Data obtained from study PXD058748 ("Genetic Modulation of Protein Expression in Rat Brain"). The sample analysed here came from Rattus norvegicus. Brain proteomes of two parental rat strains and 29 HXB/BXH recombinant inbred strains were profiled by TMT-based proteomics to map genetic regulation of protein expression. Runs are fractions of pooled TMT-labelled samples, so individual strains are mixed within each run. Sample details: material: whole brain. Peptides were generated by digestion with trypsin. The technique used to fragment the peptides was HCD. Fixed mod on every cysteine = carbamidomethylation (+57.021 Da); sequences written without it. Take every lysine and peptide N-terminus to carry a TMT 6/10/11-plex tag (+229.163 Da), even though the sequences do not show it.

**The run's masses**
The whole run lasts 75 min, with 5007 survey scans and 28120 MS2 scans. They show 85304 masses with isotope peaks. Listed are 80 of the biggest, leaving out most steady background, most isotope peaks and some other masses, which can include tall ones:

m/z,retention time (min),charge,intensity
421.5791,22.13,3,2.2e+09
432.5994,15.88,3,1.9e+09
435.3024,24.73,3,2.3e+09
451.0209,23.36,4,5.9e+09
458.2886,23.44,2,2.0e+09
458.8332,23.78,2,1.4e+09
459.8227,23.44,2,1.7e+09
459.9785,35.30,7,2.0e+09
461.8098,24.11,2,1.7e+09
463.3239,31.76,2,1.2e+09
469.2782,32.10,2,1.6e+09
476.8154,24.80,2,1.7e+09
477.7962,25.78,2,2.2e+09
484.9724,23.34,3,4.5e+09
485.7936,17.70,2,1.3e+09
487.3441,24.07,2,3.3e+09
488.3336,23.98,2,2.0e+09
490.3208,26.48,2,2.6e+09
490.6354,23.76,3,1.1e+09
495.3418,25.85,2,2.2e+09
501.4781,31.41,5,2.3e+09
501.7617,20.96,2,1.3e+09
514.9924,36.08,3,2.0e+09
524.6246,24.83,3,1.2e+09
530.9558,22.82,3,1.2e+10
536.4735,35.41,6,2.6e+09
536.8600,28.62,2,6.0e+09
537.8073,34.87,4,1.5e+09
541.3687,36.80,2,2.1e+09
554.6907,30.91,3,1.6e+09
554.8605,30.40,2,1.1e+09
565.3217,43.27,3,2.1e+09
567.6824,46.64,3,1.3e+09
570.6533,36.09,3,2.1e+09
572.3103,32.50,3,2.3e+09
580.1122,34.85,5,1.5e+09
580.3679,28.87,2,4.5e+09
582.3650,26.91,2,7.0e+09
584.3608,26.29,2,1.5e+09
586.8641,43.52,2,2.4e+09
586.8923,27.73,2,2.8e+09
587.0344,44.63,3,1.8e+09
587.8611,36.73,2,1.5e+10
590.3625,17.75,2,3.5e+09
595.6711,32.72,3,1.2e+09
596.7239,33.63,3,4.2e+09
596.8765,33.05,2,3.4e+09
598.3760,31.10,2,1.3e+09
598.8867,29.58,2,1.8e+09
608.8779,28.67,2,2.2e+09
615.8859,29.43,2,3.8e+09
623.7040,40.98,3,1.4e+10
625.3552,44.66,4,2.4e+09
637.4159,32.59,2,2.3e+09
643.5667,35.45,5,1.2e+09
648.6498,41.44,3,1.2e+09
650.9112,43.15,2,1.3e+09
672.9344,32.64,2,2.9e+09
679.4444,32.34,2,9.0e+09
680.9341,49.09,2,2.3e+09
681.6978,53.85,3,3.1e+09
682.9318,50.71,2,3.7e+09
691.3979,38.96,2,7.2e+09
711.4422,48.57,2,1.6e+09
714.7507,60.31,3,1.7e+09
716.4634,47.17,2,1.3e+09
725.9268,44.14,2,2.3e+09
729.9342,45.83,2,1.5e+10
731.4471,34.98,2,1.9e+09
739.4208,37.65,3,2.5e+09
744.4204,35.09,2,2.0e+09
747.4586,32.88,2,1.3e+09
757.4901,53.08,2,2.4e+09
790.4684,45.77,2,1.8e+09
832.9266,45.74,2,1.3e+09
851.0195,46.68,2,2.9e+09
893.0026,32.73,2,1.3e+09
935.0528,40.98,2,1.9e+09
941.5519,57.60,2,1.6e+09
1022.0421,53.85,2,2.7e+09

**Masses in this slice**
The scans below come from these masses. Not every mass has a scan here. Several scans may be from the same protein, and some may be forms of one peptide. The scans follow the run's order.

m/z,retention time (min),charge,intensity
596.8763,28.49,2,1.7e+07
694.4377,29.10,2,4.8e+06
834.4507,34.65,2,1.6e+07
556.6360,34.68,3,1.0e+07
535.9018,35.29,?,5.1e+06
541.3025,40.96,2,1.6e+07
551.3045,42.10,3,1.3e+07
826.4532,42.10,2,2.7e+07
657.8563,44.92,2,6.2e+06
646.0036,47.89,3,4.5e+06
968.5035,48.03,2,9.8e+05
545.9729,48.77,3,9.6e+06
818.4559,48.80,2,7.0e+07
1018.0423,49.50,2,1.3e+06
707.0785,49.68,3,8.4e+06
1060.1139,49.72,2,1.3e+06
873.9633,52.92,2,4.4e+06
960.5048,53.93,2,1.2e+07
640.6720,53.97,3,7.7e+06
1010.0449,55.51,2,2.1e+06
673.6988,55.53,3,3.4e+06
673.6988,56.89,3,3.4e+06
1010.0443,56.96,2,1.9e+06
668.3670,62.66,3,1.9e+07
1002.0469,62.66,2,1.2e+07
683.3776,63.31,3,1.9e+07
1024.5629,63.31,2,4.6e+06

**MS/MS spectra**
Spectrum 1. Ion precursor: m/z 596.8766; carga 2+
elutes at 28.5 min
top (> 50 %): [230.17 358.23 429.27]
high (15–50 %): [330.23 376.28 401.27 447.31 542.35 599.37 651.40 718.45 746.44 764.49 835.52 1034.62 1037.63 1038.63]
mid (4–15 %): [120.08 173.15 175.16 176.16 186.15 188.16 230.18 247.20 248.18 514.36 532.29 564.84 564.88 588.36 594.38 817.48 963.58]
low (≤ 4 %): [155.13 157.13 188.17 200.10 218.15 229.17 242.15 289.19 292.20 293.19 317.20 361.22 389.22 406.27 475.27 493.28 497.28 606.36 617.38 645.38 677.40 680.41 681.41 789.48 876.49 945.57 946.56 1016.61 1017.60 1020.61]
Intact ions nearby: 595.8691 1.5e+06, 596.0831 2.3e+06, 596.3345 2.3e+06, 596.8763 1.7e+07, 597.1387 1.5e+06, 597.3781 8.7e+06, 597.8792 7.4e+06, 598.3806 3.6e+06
Matched peaks: [(120.08, "Imm-F"), (230.17, "intact tag"), (242.15, "internal ALG"), (330.23, "a1"), (358.23, "b1"), (376.28, "y1"), (389.22, "internal ALGF"), (401.27, "a2"), (429.27, "b2"), (447.31, "y2"), (514.36, "a3"), (542.35, "b3"), (588.36, "precursor-NH3 2+"), (594.38, "y3"), (599.37, "b4"), (651.40, "y4"), (718.45, "a5"), (746.44, "b5"), (764.49, "y5"), (789.48, "a6"), (817.48, "b6"), (835.52, "y6")]
Match: QALGFAK
Confidence: secure, 99%

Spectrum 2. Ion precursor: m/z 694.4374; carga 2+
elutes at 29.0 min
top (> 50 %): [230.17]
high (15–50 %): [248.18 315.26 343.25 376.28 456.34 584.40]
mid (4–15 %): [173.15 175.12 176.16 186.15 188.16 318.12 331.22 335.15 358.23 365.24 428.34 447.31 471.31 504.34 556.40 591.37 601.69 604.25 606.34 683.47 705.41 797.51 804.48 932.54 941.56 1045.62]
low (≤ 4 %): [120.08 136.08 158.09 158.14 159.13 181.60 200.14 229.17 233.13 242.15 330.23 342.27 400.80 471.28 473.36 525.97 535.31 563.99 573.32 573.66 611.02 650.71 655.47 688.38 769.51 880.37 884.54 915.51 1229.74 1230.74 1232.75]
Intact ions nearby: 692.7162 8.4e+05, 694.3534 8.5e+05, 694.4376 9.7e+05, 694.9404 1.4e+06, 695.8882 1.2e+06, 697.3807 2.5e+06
Matched peaks: [(230.17, "intact tag"), (242.15, "internal LQ"), (315.26, "a1"), (343.25, "b1"), (376.28, "y1"), (428.34, "a2"), (447.31, "y2"), (456.34, "b2"), (504.34, "y3"), (556.40, "a3"), (584.40, "b3"), (591.37, "y4"), (655.47, "a4"), (683.47, "b4"), (688.38, "y5-NH3"), (705.41, "y5"), (769.51, "a5"), (797.51, "b5"), (804.48, "y6"), (884.54, "b6"), (915.51, "y7-NH3"), (932.54, "y7"), (941.56, "b7"), (1045.62, "y8")]
Match: LLQVNSGAK
Confidence: secure, 99%

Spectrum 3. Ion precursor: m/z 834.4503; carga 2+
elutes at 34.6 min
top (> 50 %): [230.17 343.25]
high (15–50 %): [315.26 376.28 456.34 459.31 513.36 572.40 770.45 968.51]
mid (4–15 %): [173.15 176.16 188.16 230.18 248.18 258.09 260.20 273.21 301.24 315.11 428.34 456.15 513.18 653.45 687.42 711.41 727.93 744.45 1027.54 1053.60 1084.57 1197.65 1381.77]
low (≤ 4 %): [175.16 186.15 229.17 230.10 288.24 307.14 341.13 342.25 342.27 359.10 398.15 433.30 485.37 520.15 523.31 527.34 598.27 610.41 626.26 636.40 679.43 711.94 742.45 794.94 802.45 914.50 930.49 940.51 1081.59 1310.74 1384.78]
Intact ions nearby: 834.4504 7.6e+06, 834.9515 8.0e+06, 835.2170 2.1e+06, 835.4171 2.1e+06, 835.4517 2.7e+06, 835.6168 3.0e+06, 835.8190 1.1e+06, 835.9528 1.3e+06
Matched peaks: [(230.17, "intact tag"), (315.11, "internal GPC"), (315.26, "a1"), (343.25, "b1"), (376.28, "y1"), (428.34, "a2"), (456.34, "b2"), (459.31, "y2-CH4SO"), (485.37, "a3"), (513.36, "b3"), (520.15, "internal PCM(ox)D"), (523.31, "y2"), (572.40, "y3-CH4SO"), (610.41, "b4"), (636.40, "y3"), (687.42, "y4-CH4SO"), (802.45, "precursor-CH4SO 2+"), (968.51, "b7-CH4SO"), (1081.59, "b8-CH4SO")]
Match: LLGPCM(ox)DIM(ox)K
Confidence: secure, 99%

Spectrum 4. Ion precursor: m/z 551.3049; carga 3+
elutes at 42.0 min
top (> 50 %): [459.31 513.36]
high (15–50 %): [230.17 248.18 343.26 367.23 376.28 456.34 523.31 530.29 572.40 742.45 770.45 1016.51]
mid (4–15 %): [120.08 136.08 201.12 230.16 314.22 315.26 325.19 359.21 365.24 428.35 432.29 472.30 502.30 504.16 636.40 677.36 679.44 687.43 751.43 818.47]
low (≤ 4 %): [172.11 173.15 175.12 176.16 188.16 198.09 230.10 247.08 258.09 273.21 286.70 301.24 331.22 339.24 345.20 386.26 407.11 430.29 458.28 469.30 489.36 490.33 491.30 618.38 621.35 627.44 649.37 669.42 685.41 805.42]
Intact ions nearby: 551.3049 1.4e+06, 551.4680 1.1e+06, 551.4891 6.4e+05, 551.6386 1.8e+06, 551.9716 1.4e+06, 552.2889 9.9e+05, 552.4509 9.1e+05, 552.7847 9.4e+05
Relative to scan 3, the neutral mass is about 15.99 Da lighter. Recurring here: that scan's b1, b2, b3, y1, y2 and y3.
Matched peaks: [(230.10, "internal PC-CO"), (230.17, "intact tag"), (247.08, "internal MD"), (258.09, "internal PC"), (315.26, "a1"), (343.26, "b1"), (376.28, "y1"), (407.11, "internal CMD"), (428.35, "a2"), (456.34, "b2"), (459.31, "y2-CH4SO"), (504.16, "internal PCMD"), (513.36, "b3"), (523.31, "y2"), (572.40, "y3-CH4SO"), (618.38, "y3-H2O"), (636.40, "y3"), (687.43, "y4-CH4SO"), (742.45, "a5"), (751.43, "y4"), (770.45, "b5"), (818.47, "y5-CH4SO"), (1016.51, "b7")]
Match: LLGPCMDIM(ox)K
Confidence: secure, 99%

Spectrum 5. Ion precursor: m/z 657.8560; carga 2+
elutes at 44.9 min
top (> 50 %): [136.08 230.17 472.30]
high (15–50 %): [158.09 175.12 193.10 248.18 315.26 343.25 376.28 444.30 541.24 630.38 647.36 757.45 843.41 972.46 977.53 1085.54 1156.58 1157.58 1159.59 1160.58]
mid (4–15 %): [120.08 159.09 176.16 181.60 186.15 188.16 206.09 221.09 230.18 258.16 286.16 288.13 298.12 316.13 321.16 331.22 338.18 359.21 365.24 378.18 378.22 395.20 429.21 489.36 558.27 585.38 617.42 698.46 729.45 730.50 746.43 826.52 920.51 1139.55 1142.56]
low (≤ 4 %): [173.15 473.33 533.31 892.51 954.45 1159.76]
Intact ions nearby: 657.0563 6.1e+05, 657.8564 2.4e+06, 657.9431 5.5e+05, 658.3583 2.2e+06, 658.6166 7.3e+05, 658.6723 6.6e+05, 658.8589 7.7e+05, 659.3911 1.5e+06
Matched peaks: [(136.08, "Imm-Y"), (158.09, "y1-NH3"), (159.09, "Imm-W"), (175.12, "y1"), (193.10, "internal YG-CO"), (221.09, "internal YG"), (230.17, "intact tag"), (258.16, "internal WV-CO"), (286.16, "internal WV"), (288.13, "internal EW-CO"), (298.12, "internal EW-H2O"), (315.26, "a1"), (316.13, "internal EW"), (321.16, "y2-NH3"), (338.18, "y2"), (343.25, "b1"), (378.18, "y3-NH3"), (395.20, "y3"), (444.30, "a2"), (472.30, "b2"), (541.24, "y4-NH3"), (558.27, "y4"), (630.38, "a3"), (729.45, "a4"), (757.45, "b4"), (843.41, "y6"), (892.51, "a5"), (920.51, "b5"), (954.45, "y7-H2O"), (972.46, "y7"), (977.53, "b6")]
Match: LEWVYGYR
Confidence: secure, 99%

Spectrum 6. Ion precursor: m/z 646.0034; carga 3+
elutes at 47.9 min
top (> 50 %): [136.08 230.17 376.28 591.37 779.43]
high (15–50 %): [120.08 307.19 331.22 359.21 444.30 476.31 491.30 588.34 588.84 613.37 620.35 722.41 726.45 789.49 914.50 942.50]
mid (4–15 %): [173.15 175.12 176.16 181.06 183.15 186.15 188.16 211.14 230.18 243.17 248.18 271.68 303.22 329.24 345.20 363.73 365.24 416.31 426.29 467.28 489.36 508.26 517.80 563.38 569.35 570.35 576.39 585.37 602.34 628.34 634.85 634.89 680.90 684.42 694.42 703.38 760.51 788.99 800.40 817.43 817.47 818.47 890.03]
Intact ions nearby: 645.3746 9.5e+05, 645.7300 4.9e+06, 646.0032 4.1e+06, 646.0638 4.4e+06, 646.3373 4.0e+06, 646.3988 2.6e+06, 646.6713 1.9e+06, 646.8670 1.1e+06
Matched peaks: [(120.08, "Imm-F"), (136.08, "Imm-Y"), (230.17, "intact tag"), (303.22, "a1"), (331.22, "b1"), (376.28, "y1"), (416.31, "a2"), (426.29, "b2-H2O"), (444.30, "b2"), (491.30, "y2"), (563.38, "a3"), (591.37, "b3"), (602.34, "y3-H2O"), (620.35, "y3"), (694.42, "a4"), (703.38, "y4-CH4SO"), (722.41, "b4"), (779.43, "b5"), (817.43, "y5-CH4SO"), (914.50, "a6"), (942.50, "b6")]
Match: TIFMGYLNM(ox)EDK
Confidence: secure, 99%

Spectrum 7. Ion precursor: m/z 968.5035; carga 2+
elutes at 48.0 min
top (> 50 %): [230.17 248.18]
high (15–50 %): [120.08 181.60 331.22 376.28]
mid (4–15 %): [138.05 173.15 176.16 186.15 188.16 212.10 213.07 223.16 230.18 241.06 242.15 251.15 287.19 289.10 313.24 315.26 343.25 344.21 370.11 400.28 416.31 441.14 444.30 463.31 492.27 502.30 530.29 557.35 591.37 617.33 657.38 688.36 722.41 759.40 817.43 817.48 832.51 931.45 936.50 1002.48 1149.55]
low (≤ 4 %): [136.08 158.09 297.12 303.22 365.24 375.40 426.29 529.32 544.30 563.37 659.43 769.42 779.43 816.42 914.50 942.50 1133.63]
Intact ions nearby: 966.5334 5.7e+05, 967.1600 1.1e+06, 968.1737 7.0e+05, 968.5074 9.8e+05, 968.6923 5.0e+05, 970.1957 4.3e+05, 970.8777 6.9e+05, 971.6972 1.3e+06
The same neutral mass as scan 6, in a different charge state and at about the same time. Shared peaks include that scan's b1, b2, b3, b4, b5, b6 and y1.
Matched peaks: [(120.08, "Imm-F"), (136.08, "Imm-Y"), (230.17, "intact tag"), (303.22, "a1"), (331.22, "b1"), (376.28, "y1"), (416.31, "a2"), (426.29, "b2-H2O"), (444.30, "b2"), (563.37, "a3"), (591.37, "b3"), (722.41, "b4"), (779.43, "b5"), (817.43, "y5-CH4SO"), (914.50, "a6"), (936.50, "precursor-CH4SO 2+"), (942.50, "b6")]
Match: TIFMGYLNM(ox)EDK
Confidence: secure, 99%

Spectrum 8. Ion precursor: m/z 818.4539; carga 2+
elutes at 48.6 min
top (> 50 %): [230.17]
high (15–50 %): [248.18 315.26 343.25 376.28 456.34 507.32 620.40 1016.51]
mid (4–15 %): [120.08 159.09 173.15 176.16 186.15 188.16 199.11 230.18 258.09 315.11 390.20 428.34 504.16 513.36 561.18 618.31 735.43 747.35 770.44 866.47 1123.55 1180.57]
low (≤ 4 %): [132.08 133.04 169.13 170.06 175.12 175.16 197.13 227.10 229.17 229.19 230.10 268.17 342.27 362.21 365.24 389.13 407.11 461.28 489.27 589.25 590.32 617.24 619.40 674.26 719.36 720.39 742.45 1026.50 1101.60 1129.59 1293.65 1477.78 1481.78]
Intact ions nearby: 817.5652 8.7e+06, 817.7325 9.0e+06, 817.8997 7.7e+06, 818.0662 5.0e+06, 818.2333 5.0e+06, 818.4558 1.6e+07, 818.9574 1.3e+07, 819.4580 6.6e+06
Relative to scan 4, the neutral mass is about 16.00 Da lighter. The peaks in common include that scan's b1, b2, b3, b5, b7 and y1. Shifted by that mass: that scan's y2 to 507.32, y3 to 620.40, y4 to 735.43.
Matched peaks: [(133.04, "Imm-C(cam)"), (230.10, "internal PC-CO"), (230.17, "intact tag"), (258.09, "internal PC"), (268.17, "internal LGP"), (315.11, "internal GPC"), (315.26, "a1"), (343.25, "b1"), (376.28, "y1"), (389.13, "internal PCM"), (407.11, "internal CMD"), (428.34, "a2"), (456.34, "b2"), (504.16, "internal PCMD"), (507.32, "y2"), (513.36, "b3"), (617.24, "internal PCMDI"), (620.40, "y3"), (735.43, "y4"), (742.45, "a5"), (770.44, "b5"), (866.47, "y5"), (1016.51, "b7"), (1026.50, "y6"), (1101.60, "a8"), (1123.55, "y7"), (1129.59, "b8"), (1180.57, "y8"), (1293.65, "y9")]
Match: LLGPCMDIMK
Confidence: secure, 99%

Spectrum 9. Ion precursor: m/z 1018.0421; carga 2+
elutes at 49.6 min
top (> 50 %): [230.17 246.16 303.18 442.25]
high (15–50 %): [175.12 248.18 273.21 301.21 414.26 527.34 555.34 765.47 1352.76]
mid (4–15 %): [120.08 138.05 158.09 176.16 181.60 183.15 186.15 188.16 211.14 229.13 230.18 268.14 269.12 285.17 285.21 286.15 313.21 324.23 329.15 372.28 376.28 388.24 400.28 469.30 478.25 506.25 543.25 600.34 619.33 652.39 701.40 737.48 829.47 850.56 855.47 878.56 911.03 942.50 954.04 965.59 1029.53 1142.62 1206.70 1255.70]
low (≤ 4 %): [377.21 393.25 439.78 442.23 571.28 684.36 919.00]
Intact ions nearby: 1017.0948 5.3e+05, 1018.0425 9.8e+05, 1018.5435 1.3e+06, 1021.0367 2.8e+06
Matched peaks: [(158.09, "y1-NH3"), (175.12, "y1"), (230.17, "intact tag"), (285.17, "y2-H2O"), (286.15, "y2-NH3"), (303.18, "y2"), (324.23, "internal LPI"), (377.21, "b1"), (442.25, "b2-CH4SO"), (478.25, "a2"), (506.25, "b2"), (555.34, "b3-CH4SO"), (571.28, "y5-NH3"), (619.33, "b3"), (652.39, "b4-CH4SO"), (684.36, "y6-NH3"), (701.40, "y6"), (765.47, "b5-CH4SO"), (829.47, "b5"), (855.47, "y8-CH4SO"), (878.56, "b6-CH4SO"), (942.50, "y9-CH4SO"), (965.59, "b7-CH4SO"), (1029.53, "y10-CH4SO"), (1142.62, "y11-CH4SO"), (1255.70, "y12-CH4SO"), (1352.76, "y13-CH4SO")]
Match: M(ox)ELPIISSAM(ox)LIGDQR
Confidence: probable, 90%

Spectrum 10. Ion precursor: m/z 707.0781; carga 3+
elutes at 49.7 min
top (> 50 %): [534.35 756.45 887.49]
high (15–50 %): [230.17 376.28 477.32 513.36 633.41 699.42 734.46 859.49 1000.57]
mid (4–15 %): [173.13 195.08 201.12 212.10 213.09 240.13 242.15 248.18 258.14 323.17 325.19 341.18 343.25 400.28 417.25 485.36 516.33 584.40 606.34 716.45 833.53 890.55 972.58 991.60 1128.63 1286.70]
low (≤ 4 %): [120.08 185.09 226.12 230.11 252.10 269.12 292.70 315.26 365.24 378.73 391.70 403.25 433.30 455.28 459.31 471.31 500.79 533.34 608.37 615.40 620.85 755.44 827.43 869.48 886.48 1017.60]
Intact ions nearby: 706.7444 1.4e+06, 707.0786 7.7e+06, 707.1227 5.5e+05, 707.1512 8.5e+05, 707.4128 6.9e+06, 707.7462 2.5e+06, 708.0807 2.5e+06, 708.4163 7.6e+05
Matched peaks: [(173.13, "internal VT-CO"), (201.12, "internal VT"), (212.10, "internal QT-H2O"), (230.11, "internal QT"), (230.17, "intact tag"), (240.13, "internal TGV-H2O"), (242.15, "internal LQ"), (258.14, "internal TGV"), (315.26, "a1"), (343.25, "b1"), (376.28, "y1"), (400.28, "b2"), (459.31, "y2-H2O"), (477.32, "y2"), (485.36, "a3"), (513.36, "b3"), (516.33, "y3-H2O"), (534.35, "y3"), (584.40, "b4"), (615.40, "y4-H2O"), (633.41, "y4"), (699.42, "b5"), (716.45, "y5-H2O"), (734.46, "y5"), (756.45, "b6"), (833.53, "y6"), (859.49, "a7"), (869.48, "b7-H2O"), (887.49, "b7"), (890.55, "y7"), (972.58, "a8"), (991.60, "y8"), (1000.57, "b8"), (1128.63, "b9"), (1286.70, "b11")]
Match: LGIADGMLQTGVTVGTK
Confidence: secure, 99%

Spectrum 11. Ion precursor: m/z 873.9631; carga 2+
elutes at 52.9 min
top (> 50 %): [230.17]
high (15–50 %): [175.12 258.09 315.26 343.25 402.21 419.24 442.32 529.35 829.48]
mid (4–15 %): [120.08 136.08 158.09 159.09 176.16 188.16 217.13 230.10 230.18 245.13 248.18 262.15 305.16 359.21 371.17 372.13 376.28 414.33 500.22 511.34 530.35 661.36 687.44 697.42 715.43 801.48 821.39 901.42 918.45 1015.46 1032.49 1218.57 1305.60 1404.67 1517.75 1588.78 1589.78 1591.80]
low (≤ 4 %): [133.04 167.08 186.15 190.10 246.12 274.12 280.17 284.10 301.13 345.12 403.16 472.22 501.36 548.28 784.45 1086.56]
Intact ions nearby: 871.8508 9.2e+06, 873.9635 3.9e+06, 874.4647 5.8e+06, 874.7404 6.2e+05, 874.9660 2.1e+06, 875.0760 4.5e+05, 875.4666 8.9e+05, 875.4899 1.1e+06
Matched peaks: [(120.08, "Imm-F"), (133.04, "Imm-C(cam)"), (158.09, "y1-NH3"), (159.09, "Imm-W"), (175.12, "y1"), (217.13, "internal PF-CO"), (230.10, "internal PC-CO"), (230.17, "intact tag"), (245.13, "internal PF"), (246.12, "internal SW-CO"), (258.09, "internal PC"), (274.12, "internal SW"), (301.13, "internal WN"), (305.16, "y2-NH3"), (315.26, "a1"), (343.25, "b1"), (371.17, "internal PCL"), (372.13, "internal NPC"), (402.21, "y3-NH3"), (403.16, "internal CLE"), (414.33, "a2"), (419.24, "y3"), (442.32, "b2"), (500.22, "internal PCLE"), (501.36, "a3"), (511.34, "b3-H2O"), (529.35, "b3"), (548.28, "y4"), (661.36, "y5"), (687.44, "a4"), (697.42, "b4-H2O"), (715.43, "b4"), (801.48, "a5"), (821.39, "y6"), (829.48, "b5"), (901.42, "y7-NH3"), (918.45, "y7"), (1015.46, "y8-NH3"), (1032.49, "y8"), (1086.56, "b7"), (1218.57, "y9"), (1305.60, "y10"), (1404.67, "y11")]
Match: LVSWNPCLEPFR
Confidence: secure, 99%

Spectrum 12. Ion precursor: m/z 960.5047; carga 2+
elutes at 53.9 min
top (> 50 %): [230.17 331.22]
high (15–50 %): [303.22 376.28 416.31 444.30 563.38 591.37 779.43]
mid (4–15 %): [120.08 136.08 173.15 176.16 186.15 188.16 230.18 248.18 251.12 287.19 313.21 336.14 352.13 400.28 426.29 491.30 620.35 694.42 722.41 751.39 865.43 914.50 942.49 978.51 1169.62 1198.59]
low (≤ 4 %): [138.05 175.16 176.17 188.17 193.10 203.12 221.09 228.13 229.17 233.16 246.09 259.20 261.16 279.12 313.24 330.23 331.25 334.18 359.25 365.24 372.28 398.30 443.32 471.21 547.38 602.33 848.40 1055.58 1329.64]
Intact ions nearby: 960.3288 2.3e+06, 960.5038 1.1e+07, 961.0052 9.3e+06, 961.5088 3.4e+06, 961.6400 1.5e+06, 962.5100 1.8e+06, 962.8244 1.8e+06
Relative to scan 6, this peptide measures about 15.99 Da lighter. Recurring here: that scan's b2, b3, b4, b5, b6, y1, y2 and y3.
Matched peaks: [(120.08, "Imm-F"), (136.08, "Imm-Y"), (193.10, "internal GY-CO"), (221.09, "internal GY"), (228.13, "internal LN"), (230.17, "intact tag"), (233.16, "internal IF-CO"), (246.09, "internal NM"), (251.12, "internal FM-CO"), (261.16, "internal IF"), (279.12, "internal FM"), (303.22, "a1"), (331.22, "b1"), (334.18, "internal GYL"), (336.14, "internal FMG"), (352.13, "internal MGY"), (359.25, "y1-NH3"), (376.28, "y1"), (416.31, "a2"), (426.29, "b2-H2O"), (444.30, "b2"), (491.30, "y2"), (563.38, "a3"), (591.37, "b3"), (602.33, "y3-H2O"), (620.35, "y3"), (694.42, "a4"), (722.41, "b4"), (751.39, "y4"), (779.43, "b5"), (848.40, "y5-NH3"), (865.43, "y5"), (914.50, "a6"), (942.49, "b6"), (978.51, "y6"), (1055.58, "b7"), (1169.62, "b8"), (1198.59, "y8"), (1329.64, "y9")]
Match: TIFMGYLNMEDK
Confidence: secure, 99%

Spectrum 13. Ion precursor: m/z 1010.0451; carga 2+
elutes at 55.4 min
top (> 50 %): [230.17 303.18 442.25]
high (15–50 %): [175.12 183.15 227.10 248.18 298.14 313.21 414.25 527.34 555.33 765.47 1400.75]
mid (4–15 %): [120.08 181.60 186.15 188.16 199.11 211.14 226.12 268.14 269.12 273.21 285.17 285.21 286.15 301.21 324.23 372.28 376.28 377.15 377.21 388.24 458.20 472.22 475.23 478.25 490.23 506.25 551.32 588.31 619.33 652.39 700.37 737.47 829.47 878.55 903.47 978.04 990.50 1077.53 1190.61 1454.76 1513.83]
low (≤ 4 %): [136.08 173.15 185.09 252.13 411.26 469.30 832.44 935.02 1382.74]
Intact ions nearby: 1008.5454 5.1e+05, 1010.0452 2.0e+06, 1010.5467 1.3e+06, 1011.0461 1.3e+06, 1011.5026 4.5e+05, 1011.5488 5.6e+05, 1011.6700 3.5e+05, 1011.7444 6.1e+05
Relative to scan 9, the neutral mass is about 15.99 Da lighter. Recurring here: that scan's b1, b2, b3, b5, y1 and y2.
Matched peaks: [(175.12, "y1"), (230.17, "intact tag"), (285.17, "y2-H2O"), (286.15, "y2-NH3"), (303.18, "y2"), (324.23, "internal LPI"), (377.15, "internal SSAM"), (377.21, "b1"), (411.26, "internal PIIS"), (442.25, "b2-CH4SO"), (458.20, "y4-NH3"), (475.23, "y4"), (478.25, "a2"), (506.25, "b2"), (555.33, "b3-CH4SO"), (588.31, "y5"), (619.33, "b3"), (652.39, "b4-CH4SO"), (765.47, "b5-CH4SO"), (829.47, "b5"), (832.44, "y7"), (878.55, "b6-CH4SO"), (903.47, "y8"), (978.04, "precursor-CH4SO 2+"), (990.50, "y9"), (1077.53, "y10"), (1190.61, "y11"), (1382.74, "y13-H2O"), (1400.75, "y13"), (1513.83, "y14")]
Match: M(ox)ELPIISSAMLIGDQR
Confidence: secure, 99%

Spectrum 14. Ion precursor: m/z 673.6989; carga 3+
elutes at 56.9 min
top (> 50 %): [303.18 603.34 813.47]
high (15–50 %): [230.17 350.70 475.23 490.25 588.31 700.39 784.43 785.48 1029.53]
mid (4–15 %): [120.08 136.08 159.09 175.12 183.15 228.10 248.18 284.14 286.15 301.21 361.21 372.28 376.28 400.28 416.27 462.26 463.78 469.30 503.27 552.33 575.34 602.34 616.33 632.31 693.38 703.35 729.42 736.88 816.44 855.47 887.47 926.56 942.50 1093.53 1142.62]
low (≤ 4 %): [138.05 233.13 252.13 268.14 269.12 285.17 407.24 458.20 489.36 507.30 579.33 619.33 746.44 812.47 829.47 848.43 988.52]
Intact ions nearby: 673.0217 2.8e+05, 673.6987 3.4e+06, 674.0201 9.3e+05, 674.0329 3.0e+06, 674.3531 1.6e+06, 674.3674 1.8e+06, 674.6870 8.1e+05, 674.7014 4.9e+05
The same neutral mass as scan 13, in a different charge state. A modification may sit on another residue here, which would move the fragments between the two sites. The peaks in common include scan 13's y1, y2, y4 and y5.
Matched peaks: [(175.12, "y1"), (230.17, "intact tag"), (285.17, "y2-H2O"), (286.15, "y2-NH3"), (303.18, "y2"), (361.21, "b1"), (458.20, "y4-NH3"), (462.26, "a2"), (475.23, "y4"), (490.25, "b2"), (575.34, "a3"), (588.31, "y5"), (603.34, "b3"), (700.39, "b4"), (784.43, "y7-CH4SO"), (785.48, "a5"), (813.47, "b5"), (848.43, "y7"), (855.47, "y8-CH4SO"), (926.56, "b6"), (942.50, "y9-CH4SO"), (1029.53, "y10-CH4SO"), (1093.53, "y10"), (1142.62, "y11-CH4SO")]
Match: MELPIISSAM(ox)LIGDQR
Confidence: secure, 99%

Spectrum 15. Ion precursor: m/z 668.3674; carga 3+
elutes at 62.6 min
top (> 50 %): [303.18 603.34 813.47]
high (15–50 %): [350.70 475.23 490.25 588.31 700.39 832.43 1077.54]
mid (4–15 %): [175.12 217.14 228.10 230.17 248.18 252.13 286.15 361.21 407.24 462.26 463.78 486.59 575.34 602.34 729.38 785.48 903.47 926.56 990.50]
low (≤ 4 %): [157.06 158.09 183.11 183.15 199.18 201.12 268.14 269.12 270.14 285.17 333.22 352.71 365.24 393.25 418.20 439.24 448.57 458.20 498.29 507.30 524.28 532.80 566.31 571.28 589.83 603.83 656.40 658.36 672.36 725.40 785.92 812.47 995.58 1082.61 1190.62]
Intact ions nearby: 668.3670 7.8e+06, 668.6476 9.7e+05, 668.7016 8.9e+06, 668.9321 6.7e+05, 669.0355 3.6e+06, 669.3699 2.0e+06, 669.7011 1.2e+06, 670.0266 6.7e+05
Against scan 14, the neutral mass is about 15.99 Da lighter. Recurring here: that scan's b3, b4, b5, b6, y1, y2, y4 and y5. Moved by the same mass: that scan's y7 to 832.43, y10 to 1077.54.
Matched peaks: [(158.09, "y1-NH3"), (175.12, "y1"), (183.11, "internal IS-H2O"), (201.12, "internal IS"), (230.17, "intact tag"), (285.17, "y2-H2O"), (286.15, "y2-NH3"), (303.18, "y2"), (333.22, "a1"), (361.21, "b1"), (418.20, "y3"), (458.20, "y4-NH3"), (462.26, "a2"), (475.23, "y4"), (490.25, "b2"), (498.29, "internal PIISS"), (571.28, "y5-NH3"), (575.34, "a3"), (588.31, "y5"), (603.34, "b3"), (700.39, "b4"), (785.48, "a5"), (813.47, "b5"), (832.43, "y7"), (903.47, "y8"), (926.56, "b6"), (990.50, "y9"), (995.58, "b7-H2O"), (1077.54, "y10"), (1082.61, "b8-H2O"), (1190.62, "y11")]
Match: MELPIISSAMLIGDQR
Confidence: secure, 99%

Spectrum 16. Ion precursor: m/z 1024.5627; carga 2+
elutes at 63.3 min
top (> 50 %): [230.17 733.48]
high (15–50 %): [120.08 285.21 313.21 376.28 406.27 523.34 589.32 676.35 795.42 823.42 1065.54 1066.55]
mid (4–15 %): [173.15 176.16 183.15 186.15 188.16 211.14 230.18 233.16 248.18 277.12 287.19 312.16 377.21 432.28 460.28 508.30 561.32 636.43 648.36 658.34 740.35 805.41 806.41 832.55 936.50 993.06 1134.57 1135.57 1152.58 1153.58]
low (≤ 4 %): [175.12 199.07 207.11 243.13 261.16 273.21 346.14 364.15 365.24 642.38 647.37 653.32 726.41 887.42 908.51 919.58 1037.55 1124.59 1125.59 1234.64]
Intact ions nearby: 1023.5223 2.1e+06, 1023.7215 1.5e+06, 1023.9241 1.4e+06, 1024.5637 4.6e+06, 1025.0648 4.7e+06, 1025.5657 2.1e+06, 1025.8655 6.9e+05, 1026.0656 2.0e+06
Matched peaks: [(120.08, "Imm-F"), (230.17, "intact tag"), (346.14, "internal FES-H2O"), (364.15, "internal FES"), (376.28, "y1"), (377.21, "b1"), (460.28, "b2-CH4SO"), (523.34, "y2"), (589.32, "b3-CH4SO"), (636.43, "y3"), (653.32, "b3"), (676.35, "b4-CH4SO"), (733.48, "y4"), (740.35, "b4"), (823.42, "b5-CH4SO"), (832.55, "y5"), (887.42, "b5"), (919.58, "y6"), (936.50, "b6-CH4SO"), (1065.54, "b7-CH4SO"), (1066.55, "b7-CH4SO M+1"), (1152.58, "b8-CH4SO")]
Match: M(ox)FESFIESVPLFK
Confidence: secure, 99%

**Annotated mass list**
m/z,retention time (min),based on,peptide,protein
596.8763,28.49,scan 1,QALGFAK,Acsbg1
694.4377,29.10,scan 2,LLQVNSGAK,Eml6
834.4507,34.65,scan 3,LLGPCM(ox)DIM(ox)K,Prkar2a
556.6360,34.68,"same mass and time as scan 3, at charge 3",LLGPCM(ox)DIM(ox)K,Prkar2a
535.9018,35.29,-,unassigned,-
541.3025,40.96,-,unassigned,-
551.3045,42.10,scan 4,LLGPCMDIM(ox)K,Prkar2a
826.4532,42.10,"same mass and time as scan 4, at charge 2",LLGPCMDIM(ox)K,Prkar2a
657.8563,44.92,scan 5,LEWVYGYR,Eml6 (or a close relative)
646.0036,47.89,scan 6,TIFMGYLNM(ox)EDK,Acsbg1
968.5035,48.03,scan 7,TIFMGYLNM(ox)EDK,Acsbg1
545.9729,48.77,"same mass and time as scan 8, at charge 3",LLGPCMDIMK,Prkar2a
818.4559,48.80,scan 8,LLGPCMDIMK,Prkar2a
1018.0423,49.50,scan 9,M(ox)ELPIISSAM(ox)LIGDQR,Acsbg1
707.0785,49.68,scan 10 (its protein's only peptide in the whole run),LGIADGMLQTGVTVGTK,Rtn4ip1 (rests on one peptide)
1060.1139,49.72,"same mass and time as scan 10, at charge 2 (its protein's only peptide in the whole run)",LGIADGMLQTGVTVGTK,Rtn4ip1 (rests on one peptide)
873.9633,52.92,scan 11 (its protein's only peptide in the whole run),LVSWNPCLEPFR,Btd (rests on one peptide)
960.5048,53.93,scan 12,TIFMGYLNMEDK,Acsbg1
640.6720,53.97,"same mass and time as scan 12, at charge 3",TIFMGYLNMEDK,Acsbg1
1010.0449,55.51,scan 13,M(ox)ELPIISSAMLIGDQR,Acsbg1
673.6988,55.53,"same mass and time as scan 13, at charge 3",M(ox)ELPIISSAMLIGDQR,Acsbg1
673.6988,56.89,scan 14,MELPIISSAM(ox)LIGDQR,Acsbg1
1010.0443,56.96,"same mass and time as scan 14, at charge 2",MELPIISSAM(ox)LIGDQR,Acsbg1
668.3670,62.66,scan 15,MELPIISSAMLIGDQR,Acsbg1
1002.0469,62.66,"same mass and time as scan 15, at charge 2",MELPIISSAMLIGDQR,Acsbg1
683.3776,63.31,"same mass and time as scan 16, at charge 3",M(ox)FESFIESVPLFK,Prkar2a
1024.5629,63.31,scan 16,M(ox)FESFIESVPLFK,Prkar2a

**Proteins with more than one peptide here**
- Scans 1, 6, 7, 9, 12, 13, 14 and 15: 3 peptides of Long-chain-fatty-acid--CoA ligase ACSBG1 (Acsbg1, Q924N5). These scans cover residues 435-441, 521-532 and 586-601 of its 721 residues.
- Scans 2 and 5: 2 peptides of EMAP like 6 (Eml6, A0ABK0LRF1). These scans cover residues 13-20 and 1139-1147 of its 1966 residues. 1 of the peptides could also come from a close relative.
- Scans 3, 4, 8 and 16: 2 peptides of cAMP-dependent protein kinase type II-alpha regulatory subunit (Prkar2a, P12368). These scans cover residues 248-260 and 367-376 of its 401 residues.